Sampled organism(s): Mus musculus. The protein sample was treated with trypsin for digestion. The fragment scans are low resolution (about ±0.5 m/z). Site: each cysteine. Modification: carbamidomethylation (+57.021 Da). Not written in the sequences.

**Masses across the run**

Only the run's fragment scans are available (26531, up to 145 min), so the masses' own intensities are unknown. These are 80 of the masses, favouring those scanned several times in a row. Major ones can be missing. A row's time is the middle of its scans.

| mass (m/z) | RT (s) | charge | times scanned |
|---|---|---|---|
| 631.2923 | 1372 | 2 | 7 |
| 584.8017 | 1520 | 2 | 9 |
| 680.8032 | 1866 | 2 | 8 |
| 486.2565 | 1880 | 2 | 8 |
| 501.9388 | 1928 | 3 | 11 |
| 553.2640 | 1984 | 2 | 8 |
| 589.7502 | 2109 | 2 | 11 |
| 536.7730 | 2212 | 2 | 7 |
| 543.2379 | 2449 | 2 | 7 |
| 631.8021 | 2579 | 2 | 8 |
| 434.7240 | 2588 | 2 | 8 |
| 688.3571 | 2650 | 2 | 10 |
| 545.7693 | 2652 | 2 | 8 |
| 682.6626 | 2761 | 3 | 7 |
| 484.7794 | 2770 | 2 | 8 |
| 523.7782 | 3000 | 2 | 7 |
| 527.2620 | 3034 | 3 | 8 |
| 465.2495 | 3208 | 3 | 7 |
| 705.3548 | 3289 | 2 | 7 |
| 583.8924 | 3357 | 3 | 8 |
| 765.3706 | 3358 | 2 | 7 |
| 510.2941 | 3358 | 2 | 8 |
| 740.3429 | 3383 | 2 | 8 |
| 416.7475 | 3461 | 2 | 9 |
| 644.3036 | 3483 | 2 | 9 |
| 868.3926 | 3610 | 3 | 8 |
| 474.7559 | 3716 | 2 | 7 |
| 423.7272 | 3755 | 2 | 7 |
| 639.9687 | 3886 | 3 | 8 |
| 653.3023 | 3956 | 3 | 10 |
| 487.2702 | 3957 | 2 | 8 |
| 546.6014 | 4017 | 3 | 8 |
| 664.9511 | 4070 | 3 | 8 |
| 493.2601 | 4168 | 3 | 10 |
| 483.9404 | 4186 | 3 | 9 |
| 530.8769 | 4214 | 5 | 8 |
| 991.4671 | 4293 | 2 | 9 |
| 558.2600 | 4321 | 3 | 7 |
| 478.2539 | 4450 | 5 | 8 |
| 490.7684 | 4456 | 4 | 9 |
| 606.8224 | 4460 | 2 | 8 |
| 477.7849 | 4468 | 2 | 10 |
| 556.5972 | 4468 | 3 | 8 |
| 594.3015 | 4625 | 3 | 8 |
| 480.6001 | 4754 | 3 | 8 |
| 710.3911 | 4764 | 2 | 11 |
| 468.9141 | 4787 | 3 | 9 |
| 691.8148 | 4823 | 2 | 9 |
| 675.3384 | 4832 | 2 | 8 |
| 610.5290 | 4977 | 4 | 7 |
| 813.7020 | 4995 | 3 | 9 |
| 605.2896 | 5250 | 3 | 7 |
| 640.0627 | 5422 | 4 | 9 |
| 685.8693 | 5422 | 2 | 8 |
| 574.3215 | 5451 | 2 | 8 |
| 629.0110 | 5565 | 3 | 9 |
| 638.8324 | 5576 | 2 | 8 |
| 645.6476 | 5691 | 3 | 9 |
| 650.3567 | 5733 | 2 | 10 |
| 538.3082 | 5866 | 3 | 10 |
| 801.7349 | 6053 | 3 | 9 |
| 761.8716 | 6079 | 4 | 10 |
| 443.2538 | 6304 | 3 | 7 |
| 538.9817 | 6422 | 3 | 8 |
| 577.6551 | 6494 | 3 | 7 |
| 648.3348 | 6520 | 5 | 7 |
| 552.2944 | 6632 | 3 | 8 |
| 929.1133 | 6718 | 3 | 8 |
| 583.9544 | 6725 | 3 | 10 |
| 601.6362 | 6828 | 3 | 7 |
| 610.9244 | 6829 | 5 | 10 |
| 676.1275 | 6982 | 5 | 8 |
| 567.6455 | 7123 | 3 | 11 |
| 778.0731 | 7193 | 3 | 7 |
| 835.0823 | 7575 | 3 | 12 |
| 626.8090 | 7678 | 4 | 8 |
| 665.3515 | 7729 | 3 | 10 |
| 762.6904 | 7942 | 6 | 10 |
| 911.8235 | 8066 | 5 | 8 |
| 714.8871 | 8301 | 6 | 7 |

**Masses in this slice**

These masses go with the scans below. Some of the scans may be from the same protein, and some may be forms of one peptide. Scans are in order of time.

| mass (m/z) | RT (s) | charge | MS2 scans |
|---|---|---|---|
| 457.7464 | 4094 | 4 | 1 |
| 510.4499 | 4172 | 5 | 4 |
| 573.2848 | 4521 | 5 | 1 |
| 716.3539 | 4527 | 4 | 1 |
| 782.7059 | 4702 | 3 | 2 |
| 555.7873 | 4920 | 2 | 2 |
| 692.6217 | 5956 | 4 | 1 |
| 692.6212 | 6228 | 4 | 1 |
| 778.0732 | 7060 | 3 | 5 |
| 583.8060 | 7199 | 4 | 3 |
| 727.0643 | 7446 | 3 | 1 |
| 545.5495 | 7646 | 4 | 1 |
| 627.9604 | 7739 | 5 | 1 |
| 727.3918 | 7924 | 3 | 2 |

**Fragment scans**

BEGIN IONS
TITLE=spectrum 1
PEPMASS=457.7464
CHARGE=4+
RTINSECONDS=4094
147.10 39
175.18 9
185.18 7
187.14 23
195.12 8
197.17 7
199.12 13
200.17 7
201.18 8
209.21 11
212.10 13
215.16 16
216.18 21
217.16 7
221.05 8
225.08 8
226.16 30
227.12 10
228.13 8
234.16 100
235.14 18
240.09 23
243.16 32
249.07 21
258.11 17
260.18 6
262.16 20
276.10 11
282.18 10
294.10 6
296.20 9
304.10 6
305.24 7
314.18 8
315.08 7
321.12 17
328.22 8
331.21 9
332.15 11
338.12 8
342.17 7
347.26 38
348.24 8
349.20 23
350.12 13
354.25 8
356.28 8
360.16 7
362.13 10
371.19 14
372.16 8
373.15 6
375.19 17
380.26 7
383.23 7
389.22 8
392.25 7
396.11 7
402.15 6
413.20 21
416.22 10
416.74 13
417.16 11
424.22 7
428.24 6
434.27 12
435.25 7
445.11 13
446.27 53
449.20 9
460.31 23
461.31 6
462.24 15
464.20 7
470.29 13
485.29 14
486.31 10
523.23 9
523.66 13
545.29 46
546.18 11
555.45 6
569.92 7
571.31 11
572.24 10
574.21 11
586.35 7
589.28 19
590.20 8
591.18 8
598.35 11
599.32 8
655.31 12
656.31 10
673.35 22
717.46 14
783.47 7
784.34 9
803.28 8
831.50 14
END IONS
Top hit: M[+15.9949]QHLEQTLNKELISK - 99%
Ion assignments: y(1) at 147.10; y(2) at 234.16; y(3) at 347.26; y(4) at 460.31; y(5) at 589.28; y(6) at 717.46; y(7) at 831.50; y(7)²⁺ at 416.22; y(9)²⁺ at 523.23; b(2) at 276.10; b(3) at 413.20; b(5) at 655.31; b(5)²⁺ at 328.22; b(6) at 783.47; y(2)-H2O at 216.18; y(5)-H2O at 571.31; b(2)-H2O at 258.11; b(3)-NH3 at 396.11; y(4) isotope at 461.31; y(5) isotope at 590.20

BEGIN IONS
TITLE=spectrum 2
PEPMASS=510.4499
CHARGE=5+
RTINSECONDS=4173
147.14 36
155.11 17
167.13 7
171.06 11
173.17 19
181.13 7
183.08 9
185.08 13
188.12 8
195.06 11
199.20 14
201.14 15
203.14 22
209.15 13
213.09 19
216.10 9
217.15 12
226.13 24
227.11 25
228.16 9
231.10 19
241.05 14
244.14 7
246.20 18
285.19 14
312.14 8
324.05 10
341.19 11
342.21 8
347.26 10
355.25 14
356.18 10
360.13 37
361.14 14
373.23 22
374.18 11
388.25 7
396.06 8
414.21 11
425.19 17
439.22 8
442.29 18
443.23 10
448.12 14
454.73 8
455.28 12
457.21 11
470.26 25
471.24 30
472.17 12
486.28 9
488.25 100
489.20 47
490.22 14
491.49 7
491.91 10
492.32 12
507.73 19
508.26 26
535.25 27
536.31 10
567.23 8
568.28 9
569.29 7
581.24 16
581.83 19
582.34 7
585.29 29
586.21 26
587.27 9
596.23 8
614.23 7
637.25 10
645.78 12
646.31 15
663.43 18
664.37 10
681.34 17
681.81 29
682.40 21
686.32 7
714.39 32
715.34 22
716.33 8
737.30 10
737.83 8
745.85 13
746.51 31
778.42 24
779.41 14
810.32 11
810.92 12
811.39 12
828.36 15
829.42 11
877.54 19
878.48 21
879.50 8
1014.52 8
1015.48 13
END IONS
Top hit: KPFDPENTEEAEFHVDKSTTVK - 99%
Ion assignments: y(1) at 147.14; y(2) at 246.20; y(3) at 347.26; y(5) at 535.25; y(6) at 663.43; y(7) at 778.42; y(8) at 877.54; y(8)²⁺ at 439.22; y(9) at 1014.52; y(11)²⁺ at 645.78; y(12)²⁺ at 681.34; y(12)³⁺ at 454.73; y(13)²⁺ at 745.85; b(2) at 226.13; b(3) at 373.23; b(4) at 488.25; b(5) at 585.29; b(6) at 714.39; b(7) at 828.36; b(2)-NH3 at 209.15; b(3)-H2O at 355.25; b(4)-H2O at 470.26; b(4)-NH3 at 471.24; b(5)-H2O at 567.23; b(5)-NH3 at 568.28; b(7)-NH3 at 811.39; y(14)²⁺ or b(7)-H2O at 810.32; b(4)-NH3 isotope at 472.17; y(5) isotope at 536.31; y(6) isotope at 664.37; y(7) isotope at 779.41

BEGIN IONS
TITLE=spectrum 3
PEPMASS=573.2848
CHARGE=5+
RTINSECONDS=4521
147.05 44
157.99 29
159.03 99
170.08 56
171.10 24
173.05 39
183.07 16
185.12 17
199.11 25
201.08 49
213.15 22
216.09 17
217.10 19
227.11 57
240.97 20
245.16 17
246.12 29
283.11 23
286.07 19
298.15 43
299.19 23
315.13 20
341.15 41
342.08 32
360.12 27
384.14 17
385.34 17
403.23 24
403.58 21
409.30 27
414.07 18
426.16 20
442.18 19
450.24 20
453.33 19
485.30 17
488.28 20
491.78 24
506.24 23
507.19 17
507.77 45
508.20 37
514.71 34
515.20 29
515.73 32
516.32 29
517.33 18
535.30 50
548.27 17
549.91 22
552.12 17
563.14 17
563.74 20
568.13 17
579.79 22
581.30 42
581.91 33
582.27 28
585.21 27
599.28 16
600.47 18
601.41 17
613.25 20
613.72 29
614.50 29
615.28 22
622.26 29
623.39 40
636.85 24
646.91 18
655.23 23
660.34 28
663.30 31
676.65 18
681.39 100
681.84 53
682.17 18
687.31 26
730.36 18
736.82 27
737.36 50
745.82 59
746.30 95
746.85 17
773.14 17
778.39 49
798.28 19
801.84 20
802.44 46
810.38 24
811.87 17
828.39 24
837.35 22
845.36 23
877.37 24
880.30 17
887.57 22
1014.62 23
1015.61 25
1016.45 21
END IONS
Compared with scan 2, this peptide measures about 314.17 Da heavier. Shared peaks include scan 2's y(2), y(5), y(6), y(7), y(8), y(9), y(12)²⁺ and y(13)²⁺. Moved by the same mass: scan 2's b(4) to 802.44 (b(6) here).
Top hit: WKKPFDPENTEEAEFHVDKSTTVK - 99%
Ion assignments: y(1) at 147.05; y(2) at 246.12; y(5) at 535.30; y(6) at 663.30; y(7) at 778.39; y(8) at 877.37; y(9) at 1014.62; y(9)²⁺ at 507.77; y(10)²⁺ at 581.30; y(12)²⁺ at 681.39; y(13)²⁺ at 746.30; y(14)²⁺ at 810.38; b(2) at 315.13; b(6) at 802.44; b(7)²⁺ at 450.24; b(8)²⁺ at 514.71; b(10)²⁺ at 622.26; b(2)-NH3 at 298.15; b(5) or b(11)²⁺ at 687.31; imm W at 159.03

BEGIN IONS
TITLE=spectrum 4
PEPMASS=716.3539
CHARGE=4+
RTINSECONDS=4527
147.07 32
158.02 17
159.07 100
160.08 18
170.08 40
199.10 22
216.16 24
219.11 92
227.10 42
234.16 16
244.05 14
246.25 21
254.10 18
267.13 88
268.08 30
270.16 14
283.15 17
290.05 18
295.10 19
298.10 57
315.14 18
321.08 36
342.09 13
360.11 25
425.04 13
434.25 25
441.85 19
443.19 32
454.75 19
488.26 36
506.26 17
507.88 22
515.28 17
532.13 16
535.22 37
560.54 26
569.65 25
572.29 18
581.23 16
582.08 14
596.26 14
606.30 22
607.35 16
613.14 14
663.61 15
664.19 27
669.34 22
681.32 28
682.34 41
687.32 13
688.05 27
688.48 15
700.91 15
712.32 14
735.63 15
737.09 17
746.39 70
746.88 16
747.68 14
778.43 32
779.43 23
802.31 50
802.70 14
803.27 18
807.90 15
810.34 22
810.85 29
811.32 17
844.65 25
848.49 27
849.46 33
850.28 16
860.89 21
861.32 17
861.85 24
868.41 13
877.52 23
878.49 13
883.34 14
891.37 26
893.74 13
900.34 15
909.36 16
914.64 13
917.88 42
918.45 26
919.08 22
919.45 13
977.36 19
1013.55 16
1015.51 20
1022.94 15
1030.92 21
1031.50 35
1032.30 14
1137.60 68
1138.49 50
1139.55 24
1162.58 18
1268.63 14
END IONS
The same neutral mass as scan 3, at another charge and at about the same time. Recurring here: scan 3's y(1), y(2), y(5), y(7), y(8), y(9)²⁺, y(12)²⁺ and y(14)²⁺.
Top hit: WKKPFDPENTEEAEFHVDKSTTVK - 99%
Ion assignments: y(1) at 147.07; y(2) at 246.25; y(5) at 535.22; y(7) at 778.43; y(8) at 877.52; y(9)²⁺ at 507.88; y(12)²⁺ at 681.32; y(14)²⁺ at 810.85; y(15)²⁺ at 860.89; y(16)²⁺ at 917.88; y(18)²⁺ at 1030.92; b(2) at 315.14; b(2)²⁺ at 158.02; b(3) at 443.19; b(5) at 687.32; b(6) at 802.31; b(2)-NH3 at 298.10; b(5)-H2O at 669.34; imm W at 159.07; y(8) isotope at 878.49

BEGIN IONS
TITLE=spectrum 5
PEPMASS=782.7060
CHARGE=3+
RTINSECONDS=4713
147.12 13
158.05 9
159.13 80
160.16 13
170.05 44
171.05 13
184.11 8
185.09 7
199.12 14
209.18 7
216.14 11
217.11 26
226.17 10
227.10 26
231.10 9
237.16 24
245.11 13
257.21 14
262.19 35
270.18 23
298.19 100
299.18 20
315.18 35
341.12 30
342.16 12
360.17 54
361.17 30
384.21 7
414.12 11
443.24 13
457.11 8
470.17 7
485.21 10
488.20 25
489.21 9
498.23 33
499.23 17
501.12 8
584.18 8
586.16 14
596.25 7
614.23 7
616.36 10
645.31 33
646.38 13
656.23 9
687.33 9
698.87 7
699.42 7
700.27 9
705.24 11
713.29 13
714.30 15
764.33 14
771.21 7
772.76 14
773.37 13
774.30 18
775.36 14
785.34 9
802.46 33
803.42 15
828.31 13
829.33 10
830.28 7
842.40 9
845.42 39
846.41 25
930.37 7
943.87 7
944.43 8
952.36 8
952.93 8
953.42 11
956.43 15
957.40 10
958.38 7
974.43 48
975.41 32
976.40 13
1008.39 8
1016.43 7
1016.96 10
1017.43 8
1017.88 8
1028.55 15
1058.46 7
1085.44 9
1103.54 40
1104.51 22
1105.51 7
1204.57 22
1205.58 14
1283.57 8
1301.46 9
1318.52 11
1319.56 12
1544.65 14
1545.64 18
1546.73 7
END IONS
Relative to scan 4, this peptide measures about 516.29 Da lighter. Shared peaks include scan 4's b(2), b(2)²⁺, b(3), b(6) and y(1). Moved by the same mass, divided by the ion's charge: that scan's y(7) to 262.19 (y(2) here), y(8) to 361.17 (y(3) here), y(18)²⁺ to 772.76 (y(13)²⁺ here).
Top hit: WKKPFDPENTEEAEFHVDK - 99%
Ion assignments: y(1) at 147.12; y(2) at 262.19; y(3) at 361.17; y(4) at 498.23; y(5) at 645.31; y(6) at 774.30; y(7) at 845.42; y(8) at 974.43; y(9) at 1103.54; y(10) at 1204.57; y(11) at 1318.52; y(13) at 1544.65; y(13)²⁺ at 772.76; y(16)²⁺ at 952.36; y(17)²⁺ at 1016.96; b(2) at 315.18; b(2)²⁺ at 158.05; b(3) at 443.24; b(6) at 802.46; b(8) at 1028.55; y(2)-NH3 at 245.11; y(8)-H2O at 956.43; b(2)-NH3 at 298.19; b(14)-H2O²⁺ at 842.40; imm W at 159.13; y(5) isotope at 646.38; b(6) isotope at 803.42; y(7) isotope at 846.41; y(8) isotope at 975.41; y(9) isotope at 1104.51; y(10) isotope at 1205.58

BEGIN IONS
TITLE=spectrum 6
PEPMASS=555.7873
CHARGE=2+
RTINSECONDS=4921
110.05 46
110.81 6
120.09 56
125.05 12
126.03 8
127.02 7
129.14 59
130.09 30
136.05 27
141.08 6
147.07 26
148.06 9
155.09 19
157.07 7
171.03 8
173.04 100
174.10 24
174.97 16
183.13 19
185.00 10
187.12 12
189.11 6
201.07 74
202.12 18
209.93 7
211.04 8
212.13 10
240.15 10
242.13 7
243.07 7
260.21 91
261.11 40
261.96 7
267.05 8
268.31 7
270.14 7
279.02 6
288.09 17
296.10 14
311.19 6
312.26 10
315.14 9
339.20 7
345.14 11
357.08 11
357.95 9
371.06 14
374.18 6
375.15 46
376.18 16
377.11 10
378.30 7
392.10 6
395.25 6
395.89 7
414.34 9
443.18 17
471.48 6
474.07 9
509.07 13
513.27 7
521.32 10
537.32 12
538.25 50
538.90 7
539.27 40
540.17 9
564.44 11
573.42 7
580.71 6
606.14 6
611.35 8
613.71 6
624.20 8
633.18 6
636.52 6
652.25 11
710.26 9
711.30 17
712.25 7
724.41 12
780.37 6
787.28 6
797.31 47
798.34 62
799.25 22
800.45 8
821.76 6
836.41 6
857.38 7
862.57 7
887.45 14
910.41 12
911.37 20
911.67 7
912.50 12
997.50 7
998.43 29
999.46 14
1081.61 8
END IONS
Top hit: LSISGDYN[+0.9840]LK - 98%
Ion assignments: y(1) at 147.07; y(2) at 260.21; y(3) at 375.15; y(4) at 538.25; y(6) at 710.26; y(7) at 797.31; y(8) at 910.41; y(9) at 997.50; b(2) at 201.07; y(1)-H2O at 129.14; y(2)-H2O at 242.13; y(2)-NH3 at 243.07; y(3)-H2O at 357.08; y(7)-NH3 at 780.37; b(2)-H2O at 183.13; b(3)-H2O at 296.10; a(2) at 173.04; imm Y at 136.05; y(3) isotope at 376.18

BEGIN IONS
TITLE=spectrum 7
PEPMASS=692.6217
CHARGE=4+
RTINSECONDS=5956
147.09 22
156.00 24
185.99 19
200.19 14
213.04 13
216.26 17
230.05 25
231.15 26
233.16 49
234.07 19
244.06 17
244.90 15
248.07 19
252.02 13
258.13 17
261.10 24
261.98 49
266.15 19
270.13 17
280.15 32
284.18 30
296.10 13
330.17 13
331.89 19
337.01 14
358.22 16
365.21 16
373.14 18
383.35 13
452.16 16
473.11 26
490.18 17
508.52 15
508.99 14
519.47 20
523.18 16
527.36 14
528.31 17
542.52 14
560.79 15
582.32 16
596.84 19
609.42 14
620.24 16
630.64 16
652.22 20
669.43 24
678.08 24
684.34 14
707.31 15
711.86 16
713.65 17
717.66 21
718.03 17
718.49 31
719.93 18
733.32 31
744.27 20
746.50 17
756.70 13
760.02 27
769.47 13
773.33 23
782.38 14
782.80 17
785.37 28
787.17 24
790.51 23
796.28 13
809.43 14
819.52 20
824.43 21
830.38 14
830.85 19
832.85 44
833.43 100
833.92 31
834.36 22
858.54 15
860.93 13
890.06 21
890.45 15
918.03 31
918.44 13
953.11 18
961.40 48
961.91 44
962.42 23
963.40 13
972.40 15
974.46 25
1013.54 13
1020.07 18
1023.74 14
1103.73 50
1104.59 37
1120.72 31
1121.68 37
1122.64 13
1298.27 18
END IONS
Top hit: IFNN[+0.9840]GADLSGITEENAPLKLSKAVHK - 70% / IFNNGADLSGITEEN[+0.9840]APLKLSKAVHK - 15% / IFN[+0.9840]NGADLSGITEENAPLKLSKAVHK - 10%
Too few site-determining ions to place the modification firmly.
Ion assignments under the best match: y(1) at 147.09; y(2) at 284.18; y(3) at 383.35; y(5) at 582.32; y(6) at 669.43; y(9) at 1023.74; y(10) at 1120.72; y(13)²⁺ at 718.03; y(15)²⁺ at 833.43; y(17)²⁺ at 918.03; y(18)²⁺ at 961.40; b(2) at 261.10; b(4) at 490.18; b(7) at 733.32; y(2)-H2O at 266.15; y(3)-H2O at 365.21; b(3)-NH3 at 358.22; b(10)-H2O at 972.40; a(2) at 233.16; y(14)²⁺ or y(7) at 782.38; y(10)-NH3 or b(11) at 1103.73

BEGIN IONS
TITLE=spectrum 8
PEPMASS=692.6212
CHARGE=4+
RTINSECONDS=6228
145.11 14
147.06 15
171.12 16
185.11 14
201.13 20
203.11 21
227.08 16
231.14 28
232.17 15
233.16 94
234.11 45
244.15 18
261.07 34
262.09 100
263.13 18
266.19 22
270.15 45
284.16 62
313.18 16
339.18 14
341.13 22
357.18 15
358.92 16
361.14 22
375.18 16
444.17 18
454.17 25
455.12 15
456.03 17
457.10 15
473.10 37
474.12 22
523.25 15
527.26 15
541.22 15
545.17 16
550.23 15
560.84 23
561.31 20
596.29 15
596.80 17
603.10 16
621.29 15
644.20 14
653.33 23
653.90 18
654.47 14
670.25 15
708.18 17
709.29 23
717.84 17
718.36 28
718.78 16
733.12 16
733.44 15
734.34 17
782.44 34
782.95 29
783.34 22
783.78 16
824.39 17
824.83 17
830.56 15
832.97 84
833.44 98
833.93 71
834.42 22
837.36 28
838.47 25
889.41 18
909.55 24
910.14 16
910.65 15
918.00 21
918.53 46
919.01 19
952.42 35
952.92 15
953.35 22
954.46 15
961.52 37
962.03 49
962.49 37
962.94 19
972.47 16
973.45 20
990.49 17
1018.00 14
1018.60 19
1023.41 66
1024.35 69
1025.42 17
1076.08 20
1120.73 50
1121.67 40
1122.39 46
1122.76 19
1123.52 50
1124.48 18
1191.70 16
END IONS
Top hit: IFNN[+0.9840]GADLSGITEENAPLKLSKAVHK - 70% / IFNNGADLSGITEEN[+0.9840]APLKLSKAVHK - 15%
Ion assignments under the best match: y(1) at 147.06; y(2) at 284.16; y(4) at 454.17; y(7) at 782.44; y(10) at 1120.73; y(11) at 1191.70; y(13)²⁺ at 718.36; y(14)²⁺ at 782.95; y(15)²⁺ at 833.44; y(16)²⁺ at 889.41; y(17)²⁺ at 918.00; y(18)²⁺ at 962.03; y(19)²⁺ at 1018.00; y(20)²⁺ at 1076.08; b(2) at 261.07; b(3) at 375.18; b(10) at 990.49; b(3)-H2O at 357.18; b(10)-NH3 at 973.45; a(2) at 233.16; y(10) isotope at 1121.67

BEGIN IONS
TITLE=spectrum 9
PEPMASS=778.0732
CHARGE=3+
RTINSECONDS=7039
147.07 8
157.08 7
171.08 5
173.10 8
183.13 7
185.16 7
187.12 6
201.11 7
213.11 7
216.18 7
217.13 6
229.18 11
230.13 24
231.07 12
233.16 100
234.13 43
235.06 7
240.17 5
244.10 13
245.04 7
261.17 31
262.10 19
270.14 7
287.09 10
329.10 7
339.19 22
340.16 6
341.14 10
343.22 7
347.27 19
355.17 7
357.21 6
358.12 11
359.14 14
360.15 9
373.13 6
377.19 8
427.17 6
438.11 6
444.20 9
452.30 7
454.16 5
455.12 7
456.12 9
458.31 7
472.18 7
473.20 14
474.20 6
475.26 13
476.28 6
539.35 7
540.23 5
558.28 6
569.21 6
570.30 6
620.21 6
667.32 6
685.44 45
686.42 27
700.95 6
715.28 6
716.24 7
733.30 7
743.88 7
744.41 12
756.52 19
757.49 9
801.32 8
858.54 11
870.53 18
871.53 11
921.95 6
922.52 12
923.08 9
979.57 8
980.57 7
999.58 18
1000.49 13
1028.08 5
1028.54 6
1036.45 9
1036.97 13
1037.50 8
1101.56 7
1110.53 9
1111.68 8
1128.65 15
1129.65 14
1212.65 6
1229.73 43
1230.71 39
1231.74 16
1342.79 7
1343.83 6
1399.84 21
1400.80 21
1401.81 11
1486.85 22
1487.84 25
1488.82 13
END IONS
Top hit: IFNN[+0.9840]GADLSGITEENAPLKLSK - 45% / IFNNGADLSGITEEN[+0.9840]APLKLSK - 40%
Too few site-determining ions to place the modification firmly.
Ion assignments under the best match: y(1) at 147.07; y(2) at 234.13; y(3) at 347.27; y(4) at 475.26; y(6) at 685.44; y(6)²⁺ at 343.22; y(7) at 756.52; y(8) at 870.53; y(9) at 999.58; y(10) at 1128.65; y(11) at 1229.73; y(12) at 1342.79; y(13) at 1399.84; y(14) at 1486.85; y(14)²⁺ at 744.41; y(18)²⁺ at 921.95; y(19)²⁺ at 979.57; y(20)²⁺ at 1036.97; b(2) at 261.17; b(7) at 733.30; y(2)-H2O at 216.18; y(4)-NH3 at 458.31; y(11)-NH3 at 1212.65; b(3)-H2O at 357.21; b(4)-H2O at 472.18; b(4)-NH3 at 473.20; b(7)-H2O at 715.28; a(2) at 233.16; y(21)²⁺ or y(10)-H2O at 1110.53; y(4) isotope at 476.28; y(7) isotope at 757.49; y(8) isotope at 871.53; y(9) isotope at 1000.49; y(11) isotope at 1230.71; y(12) isotope at 1343.83; y(13) isotope at 1400.80; y(14) isotope at 1487.84

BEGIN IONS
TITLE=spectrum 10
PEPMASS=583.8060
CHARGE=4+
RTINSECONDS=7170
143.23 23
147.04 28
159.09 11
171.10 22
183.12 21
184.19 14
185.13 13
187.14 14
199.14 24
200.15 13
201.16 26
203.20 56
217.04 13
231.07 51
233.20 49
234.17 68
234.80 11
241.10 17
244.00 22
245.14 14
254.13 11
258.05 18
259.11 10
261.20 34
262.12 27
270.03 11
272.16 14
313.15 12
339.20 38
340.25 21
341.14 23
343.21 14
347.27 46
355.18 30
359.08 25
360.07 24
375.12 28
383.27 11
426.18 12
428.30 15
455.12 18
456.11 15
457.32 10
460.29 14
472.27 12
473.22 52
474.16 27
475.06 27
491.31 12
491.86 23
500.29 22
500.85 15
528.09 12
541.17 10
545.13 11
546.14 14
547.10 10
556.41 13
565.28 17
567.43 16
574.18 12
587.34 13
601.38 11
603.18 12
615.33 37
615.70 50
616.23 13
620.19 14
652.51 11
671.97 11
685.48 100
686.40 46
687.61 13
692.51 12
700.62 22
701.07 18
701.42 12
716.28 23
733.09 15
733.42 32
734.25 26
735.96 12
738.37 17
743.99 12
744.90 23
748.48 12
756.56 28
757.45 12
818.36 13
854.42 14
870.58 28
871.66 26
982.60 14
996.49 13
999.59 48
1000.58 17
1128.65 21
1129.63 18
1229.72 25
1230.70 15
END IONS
Top hit: IFNN[+0.9840]GADLSGITEENAPLKLSK - 85% / IFN[+0.9840]NGADLSGITEENAPLKLSK - 10%
Too few site-determining ions to place the modification firmly.
Ion assignments under the best match: y(1) at 147.04; y(2) at 234.17; y(3) at 347.27; y(6) at 685.48; y(7) at 756.56; y(8) at 870.58; y(9) at 999.59; y(10) at 1128.65; y(11) at 1229.72; y(11)²⁺ at 615.70; y(12)²⁺ at 671.97; y(13)²⁺ at 700.62; y(14)²⁺ at 743.99; b(2) at 261.20; b(7) at 733.42; y(9)-NH3 at 982.60; b(4)-H2O at 472.27; b(4)-NH3 at 473.22; b(7)-NH3 at 716.28; a(2) at 233.20; y(6) isotope at 686.40; y(7) isotope at 757.45; y(9) isotope at 1000.58; y(10) isotope at 1129.63; y(11) isotope at 1230.70

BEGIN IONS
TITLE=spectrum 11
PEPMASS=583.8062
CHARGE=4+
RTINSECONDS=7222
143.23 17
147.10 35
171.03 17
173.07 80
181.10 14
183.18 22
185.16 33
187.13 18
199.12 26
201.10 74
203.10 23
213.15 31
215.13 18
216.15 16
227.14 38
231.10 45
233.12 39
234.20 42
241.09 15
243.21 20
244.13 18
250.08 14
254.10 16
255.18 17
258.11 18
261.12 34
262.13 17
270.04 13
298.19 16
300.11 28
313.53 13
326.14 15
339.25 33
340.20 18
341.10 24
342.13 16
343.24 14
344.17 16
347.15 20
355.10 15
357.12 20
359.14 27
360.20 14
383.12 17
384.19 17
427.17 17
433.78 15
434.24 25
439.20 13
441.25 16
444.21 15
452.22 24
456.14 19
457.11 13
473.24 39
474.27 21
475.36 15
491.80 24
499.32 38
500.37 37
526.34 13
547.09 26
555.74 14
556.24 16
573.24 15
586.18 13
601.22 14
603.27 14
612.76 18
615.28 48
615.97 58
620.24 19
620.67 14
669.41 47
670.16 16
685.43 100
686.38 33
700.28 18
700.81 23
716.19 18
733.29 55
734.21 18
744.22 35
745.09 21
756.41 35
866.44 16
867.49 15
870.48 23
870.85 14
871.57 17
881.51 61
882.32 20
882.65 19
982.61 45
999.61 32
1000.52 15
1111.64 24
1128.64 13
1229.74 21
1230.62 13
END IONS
Same precursor as scan 10. The peaks in common include scan 10's y(6), y(7), y(8), y(9), y(10), y(11), y(13)²⁺ and y(14)²⁺.
Top hit: IFNN[+0.9840]GADLSGITEENAPLKLSK - 75% / IFN[+0.9840]NGADLSGITEENAPLKLSK - 15%
Ion assignments under the best match: y(1) at 147.10; y(2) at 234.20; y(6) at 685.43; y(7) at 756.41; y(8) at 870.48; y(9) at 999.61; y(10) at 1128.64; y(11) at 1229.74; y(13)²⁺ at 700.28; y(14)²⁺ at 744.22; b(2) at 261.12; b(7) at 733.29; b(12)²⁺ at 603.27; b(6)-NH3 at 601.22; a(2) at 233.12; y(3) or a(3) at 347.15; y(11)²⁺ or y(18)³⁺ at 615.28; y(6) isotope at 686.38; b(7) isotope at 734.21; y(9) isotope at 1000.52; y(11) isotope at 1230.62

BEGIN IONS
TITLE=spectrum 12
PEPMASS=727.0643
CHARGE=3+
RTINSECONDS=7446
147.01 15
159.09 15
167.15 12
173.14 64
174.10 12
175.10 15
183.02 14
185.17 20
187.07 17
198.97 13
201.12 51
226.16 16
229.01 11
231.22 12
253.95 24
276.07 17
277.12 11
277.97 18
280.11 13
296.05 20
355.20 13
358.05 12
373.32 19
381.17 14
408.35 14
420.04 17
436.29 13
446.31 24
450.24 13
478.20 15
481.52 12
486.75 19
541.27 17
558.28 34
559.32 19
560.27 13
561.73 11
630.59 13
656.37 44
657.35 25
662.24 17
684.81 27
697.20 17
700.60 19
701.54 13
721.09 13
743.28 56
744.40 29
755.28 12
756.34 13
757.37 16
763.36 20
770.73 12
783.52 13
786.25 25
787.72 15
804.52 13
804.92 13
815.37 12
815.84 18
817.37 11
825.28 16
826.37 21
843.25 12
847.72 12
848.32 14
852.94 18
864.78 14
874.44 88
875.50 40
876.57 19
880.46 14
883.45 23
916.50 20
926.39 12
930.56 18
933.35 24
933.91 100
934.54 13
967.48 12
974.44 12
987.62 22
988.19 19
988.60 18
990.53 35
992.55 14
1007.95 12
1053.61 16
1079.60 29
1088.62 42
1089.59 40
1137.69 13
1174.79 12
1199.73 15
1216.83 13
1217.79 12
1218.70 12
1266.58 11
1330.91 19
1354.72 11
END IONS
Top hit: LSISGDYNLKTLMSPLGITR - 99%
Ion assignments: y(1) at 175.10; y(2) at 276.07; y(4) at 446.31; y(5) at 559.32; y(6) at 656.37; y(7) at 743.28; y(8) at 874.44; y(9) at 987.62; y(10) at 1088.62; y(17)²⁺ at 933.91; y(18)²⁺ at 990.53; b(2) at 201.12; a(2) at 173.14; precursor-H2O³⁺ at 721.09; y(6) isotope at 657.35; y(7) isotope at 744.40; y(8) isotope at 875.50

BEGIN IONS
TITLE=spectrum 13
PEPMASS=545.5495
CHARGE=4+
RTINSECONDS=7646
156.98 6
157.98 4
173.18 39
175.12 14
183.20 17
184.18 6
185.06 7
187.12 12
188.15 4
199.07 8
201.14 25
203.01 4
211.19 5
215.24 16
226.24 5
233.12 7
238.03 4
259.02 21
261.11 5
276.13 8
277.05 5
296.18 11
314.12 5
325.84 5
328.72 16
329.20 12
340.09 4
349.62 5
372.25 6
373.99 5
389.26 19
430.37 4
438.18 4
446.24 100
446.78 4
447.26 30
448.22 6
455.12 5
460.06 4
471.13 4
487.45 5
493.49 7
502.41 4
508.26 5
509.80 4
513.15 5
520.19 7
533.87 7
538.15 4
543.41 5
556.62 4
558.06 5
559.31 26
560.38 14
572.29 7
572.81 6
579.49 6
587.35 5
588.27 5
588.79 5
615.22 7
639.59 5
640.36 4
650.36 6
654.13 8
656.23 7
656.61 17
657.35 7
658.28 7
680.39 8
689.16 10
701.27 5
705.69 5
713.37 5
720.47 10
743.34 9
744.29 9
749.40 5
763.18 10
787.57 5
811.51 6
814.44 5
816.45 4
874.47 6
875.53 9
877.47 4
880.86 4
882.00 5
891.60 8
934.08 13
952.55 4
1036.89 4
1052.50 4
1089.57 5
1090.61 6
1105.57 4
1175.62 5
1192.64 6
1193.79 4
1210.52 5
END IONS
Same neutral mass as scan 12, at another charge, but 3 min later. The peaks in common include that scan's b(2), y(1), y(2), y(4), y(5), y(7) and y(8).
Top hit: LSISGDYNLKTLMSPLGITR - 99%
Ion assignments: y(1) at 175.12; y(2) at 276.13; y(3) at 389.26; y(4) at 446.24; y(5) at 559.31; y(6)²⁺ at 328.72; y(7) at 743.34; y(8) at 874.47; b(2) at 201.14; b(3) at 314.12; b(11) at 1192.64; b(18)²⁺ at 952.55; b(2)-H2O at 183.20; b(3)-H2O at 296.18; a(2) at 173.18; y(12)-H2O²⁺ or y(6) at 656.61; b(11) isotope at 1193.79

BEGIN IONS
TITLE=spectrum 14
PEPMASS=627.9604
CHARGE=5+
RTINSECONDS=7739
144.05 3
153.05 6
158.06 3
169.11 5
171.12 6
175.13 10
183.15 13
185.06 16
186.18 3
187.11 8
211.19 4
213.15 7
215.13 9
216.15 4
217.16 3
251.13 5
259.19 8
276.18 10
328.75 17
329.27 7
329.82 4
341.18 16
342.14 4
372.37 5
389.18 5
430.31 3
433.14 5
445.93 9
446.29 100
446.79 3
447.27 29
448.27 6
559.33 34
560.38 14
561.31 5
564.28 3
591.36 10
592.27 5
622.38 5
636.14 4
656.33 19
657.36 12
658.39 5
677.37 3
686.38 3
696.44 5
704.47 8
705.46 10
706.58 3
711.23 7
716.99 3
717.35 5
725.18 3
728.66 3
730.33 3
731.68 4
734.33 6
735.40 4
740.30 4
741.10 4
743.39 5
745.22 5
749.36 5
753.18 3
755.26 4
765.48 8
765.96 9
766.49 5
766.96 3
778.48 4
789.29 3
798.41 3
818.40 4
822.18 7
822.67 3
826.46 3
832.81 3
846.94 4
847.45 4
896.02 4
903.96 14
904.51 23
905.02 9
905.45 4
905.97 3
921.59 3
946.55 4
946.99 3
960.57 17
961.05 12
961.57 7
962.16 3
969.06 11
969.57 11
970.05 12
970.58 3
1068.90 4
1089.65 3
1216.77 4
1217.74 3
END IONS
Relative to scan 12, the neutral mass is about 956.59 Da heavier. Recurring here: that scan's y(1), y(2), y(4), y(5), y(6) and y(7).
Top hit: LVQIHIPRLSISGDYNLKTLMSPLGITR - 99%
Ion assignments: y(1) at 175.13; y(2) at 276.18; y(3) at 389.18; y(4) at 446.29; y(5) at 559.33; y(6) at 656.33; y(6)²⁺ at 328.75; y(7) at 743.39; b(2) at 213.15; b(3) at 341.18; b(5) at 591.36; b(6) at 704.47; b(14)²⁺ at 765.48; b(15)²⁺ at 846.94; b(16)²⁺ at 903.96; b(17)²⁺ at 960.57; y(1)-NH3 at 158.06; y(9)-H2O at 969.57; b(6)-H2O at 686.38; a(2) at 185.06; y(5) isotope at 560.38; b(5) isotope at 592.27

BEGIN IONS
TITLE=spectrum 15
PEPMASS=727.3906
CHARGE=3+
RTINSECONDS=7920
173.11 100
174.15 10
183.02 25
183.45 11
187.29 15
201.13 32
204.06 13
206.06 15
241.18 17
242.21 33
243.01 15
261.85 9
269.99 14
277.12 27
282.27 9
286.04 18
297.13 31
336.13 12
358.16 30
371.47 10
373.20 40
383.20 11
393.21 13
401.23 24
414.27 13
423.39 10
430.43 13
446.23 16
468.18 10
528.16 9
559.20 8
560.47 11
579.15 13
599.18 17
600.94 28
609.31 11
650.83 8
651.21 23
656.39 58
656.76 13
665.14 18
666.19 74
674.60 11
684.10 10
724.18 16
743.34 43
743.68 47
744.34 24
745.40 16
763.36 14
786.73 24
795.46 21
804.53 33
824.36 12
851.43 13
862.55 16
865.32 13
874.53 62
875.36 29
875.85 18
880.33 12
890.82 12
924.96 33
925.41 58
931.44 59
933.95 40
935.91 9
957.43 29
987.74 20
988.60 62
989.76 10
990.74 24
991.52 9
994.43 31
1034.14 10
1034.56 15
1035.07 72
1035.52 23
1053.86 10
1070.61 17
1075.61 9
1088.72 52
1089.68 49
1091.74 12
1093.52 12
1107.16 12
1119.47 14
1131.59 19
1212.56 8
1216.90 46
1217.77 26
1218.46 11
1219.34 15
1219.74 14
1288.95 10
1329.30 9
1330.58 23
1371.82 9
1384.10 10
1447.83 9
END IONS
Against scan 12, this peptide measures about 0.98 Da heavier. Recurring here: that scan's y(4), y(6), y(7), y(8), y(9), y(10), y(17)²⁺ and y(18)²⁺.
Top hit: LSISGDYN[+0.9840]LKTLMSPLGITR - 95%
Ion assignments: y(4) at 446.23; y(6) at 656.39; y(7) at 743.68; y(8) at 874.53; y(9) at 987.74; y(10) at 1088.72; y(11) at 1216.90; y(14)²⁺ at 804.53; y(16)²⁺ at 890.82; y(17)²⁺ at 933.95; y(18)²⁺ at 990.74; y(19)²⁺ at 1034.14; b(2) at 201.13; b(4) at 401.23; b(8) at 851.43; b(4)-H2O at 383.20; a(2) at 173.11; y(8) isotope at 875.36; y(11) isotope at 1217.77

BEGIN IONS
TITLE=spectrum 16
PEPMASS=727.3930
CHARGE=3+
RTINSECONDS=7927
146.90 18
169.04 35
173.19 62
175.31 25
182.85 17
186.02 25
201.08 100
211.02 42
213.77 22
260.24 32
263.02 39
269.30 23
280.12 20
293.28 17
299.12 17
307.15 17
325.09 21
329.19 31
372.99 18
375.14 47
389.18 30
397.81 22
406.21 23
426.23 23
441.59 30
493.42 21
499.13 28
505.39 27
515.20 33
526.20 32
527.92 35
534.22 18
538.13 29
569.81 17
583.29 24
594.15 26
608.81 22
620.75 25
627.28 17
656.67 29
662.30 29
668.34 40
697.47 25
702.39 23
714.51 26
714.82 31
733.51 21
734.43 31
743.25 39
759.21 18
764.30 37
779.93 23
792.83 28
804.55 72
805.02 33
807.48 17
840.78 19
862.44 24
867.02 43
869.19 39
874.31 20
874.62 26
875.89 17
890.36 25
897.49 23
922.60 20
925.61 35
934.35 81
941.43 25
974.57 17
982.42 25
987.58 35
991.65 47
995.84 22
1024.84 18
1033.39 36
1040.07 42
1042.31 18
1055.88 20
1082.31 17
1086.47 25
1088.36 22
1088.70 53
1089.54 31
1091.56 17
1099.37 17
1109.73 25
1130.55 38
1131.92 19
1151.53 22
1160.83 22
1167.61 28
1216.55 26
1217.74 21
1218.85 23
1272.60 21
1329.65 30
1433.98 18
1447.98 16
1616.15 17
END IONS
The same precursor as scan 15 and at about the same time. Recurring here: that scan's y(7), y(8), y(9), y(10), y(11), y(14)²⁺, y(16)²⁺ and y(17)²⁺.
Top hit: LSISGDYN[+0.9840]LKTLMSPLGITR - 95%
Ion assignments: y(1) at 175.31; y(3) at 389.18; y(5)²⁺ at 280.12; y(7) at 743.25; y(8) at 874.62; y(9) at 987.58; y(10) at 1088.70; y(11) at 1216.55; y(11)²⁺ at 608.81; y(12) at 1329.65; y(14)²⁺ at 804.55; y(15)²⁺ at 862.44; y(16)²⁺ at 890.36; y(16)³⁺ at 594.15; y(17)²⁺ at 934.35; b(2) at 201.08; a(2) at 173.19; y(10) isotope at 1089.54; y(11) isotope at 1217.74

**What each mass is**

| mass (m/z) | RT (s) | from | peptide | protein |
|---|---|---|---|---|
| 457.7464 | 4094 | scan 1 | M[+15.9949]QHLEQTLNKELISK | Serpina1b (or a close relative) |
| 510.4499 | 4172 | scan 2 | KPFDPENTEEAEFHVDKSTTVK | Serpina1b |
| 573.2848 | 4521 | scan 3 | WKKPFDPENTEEAEFHVDKSTTVK | Serpina1b |
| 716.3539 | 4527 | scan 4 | WKKPFDPENTEEAEFHVDKSTTVK | Serpina1b |
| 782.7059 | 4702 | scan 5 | WKKPFDPENTEEAEFHVDK | Serpina1b |
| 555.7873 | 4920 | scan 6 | LSISGDYN[+0.9840]LK | Serpina1b |
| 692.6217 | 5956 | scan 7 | IFNN[+0.9840]GADLSGITEENAPLKLSKAVHK (site uncertain) | Serpina1b (or a close relative) |
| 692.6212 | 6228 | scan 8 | IFNN[+0.9840]GADLSGITEENAPLKLSKAVHK (uncertain) | Serpina1b (or a close relative) |
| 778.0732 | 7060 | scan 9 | IFNN[+0.9840]GADLSGITEENAPLKLSK (site uncertain) | Serpina1b (or a close relative) |
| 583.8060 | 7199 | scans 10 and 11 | IFNN[+0.9840]GADLSGITEENAPLKLSK (site uncertain) | Serpina1b (or a close relative) |
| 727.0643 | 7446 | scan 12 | LSISGDYNLKTLMSPLGITR | Serpina1b |
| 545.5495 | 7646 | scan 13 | LSISGDYNLKTLMSPLGITR | Serpina1b |
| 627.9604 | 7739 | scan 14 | LVQIHIPRLSISGDYNLKTLMSPLGITR | Serpina1b |
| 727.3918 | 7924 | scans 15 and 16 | LSISGDYN[+0.9840]LKTLMSPLGITR | Serpina1b |

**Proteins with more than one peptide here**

- Scans 1, 2, 3, 4, 5, 6, 7, 8, 9, 10, 11, 12, 13, 14, 15 and 16: 9 peptides of Alpha-1-antitrypsin 1-2 (Serpina1b, P22599). These scans cover residues 212-235, 278-292 and 301-354 of its 413 residues. 3 of the peptides could also come from a close relative.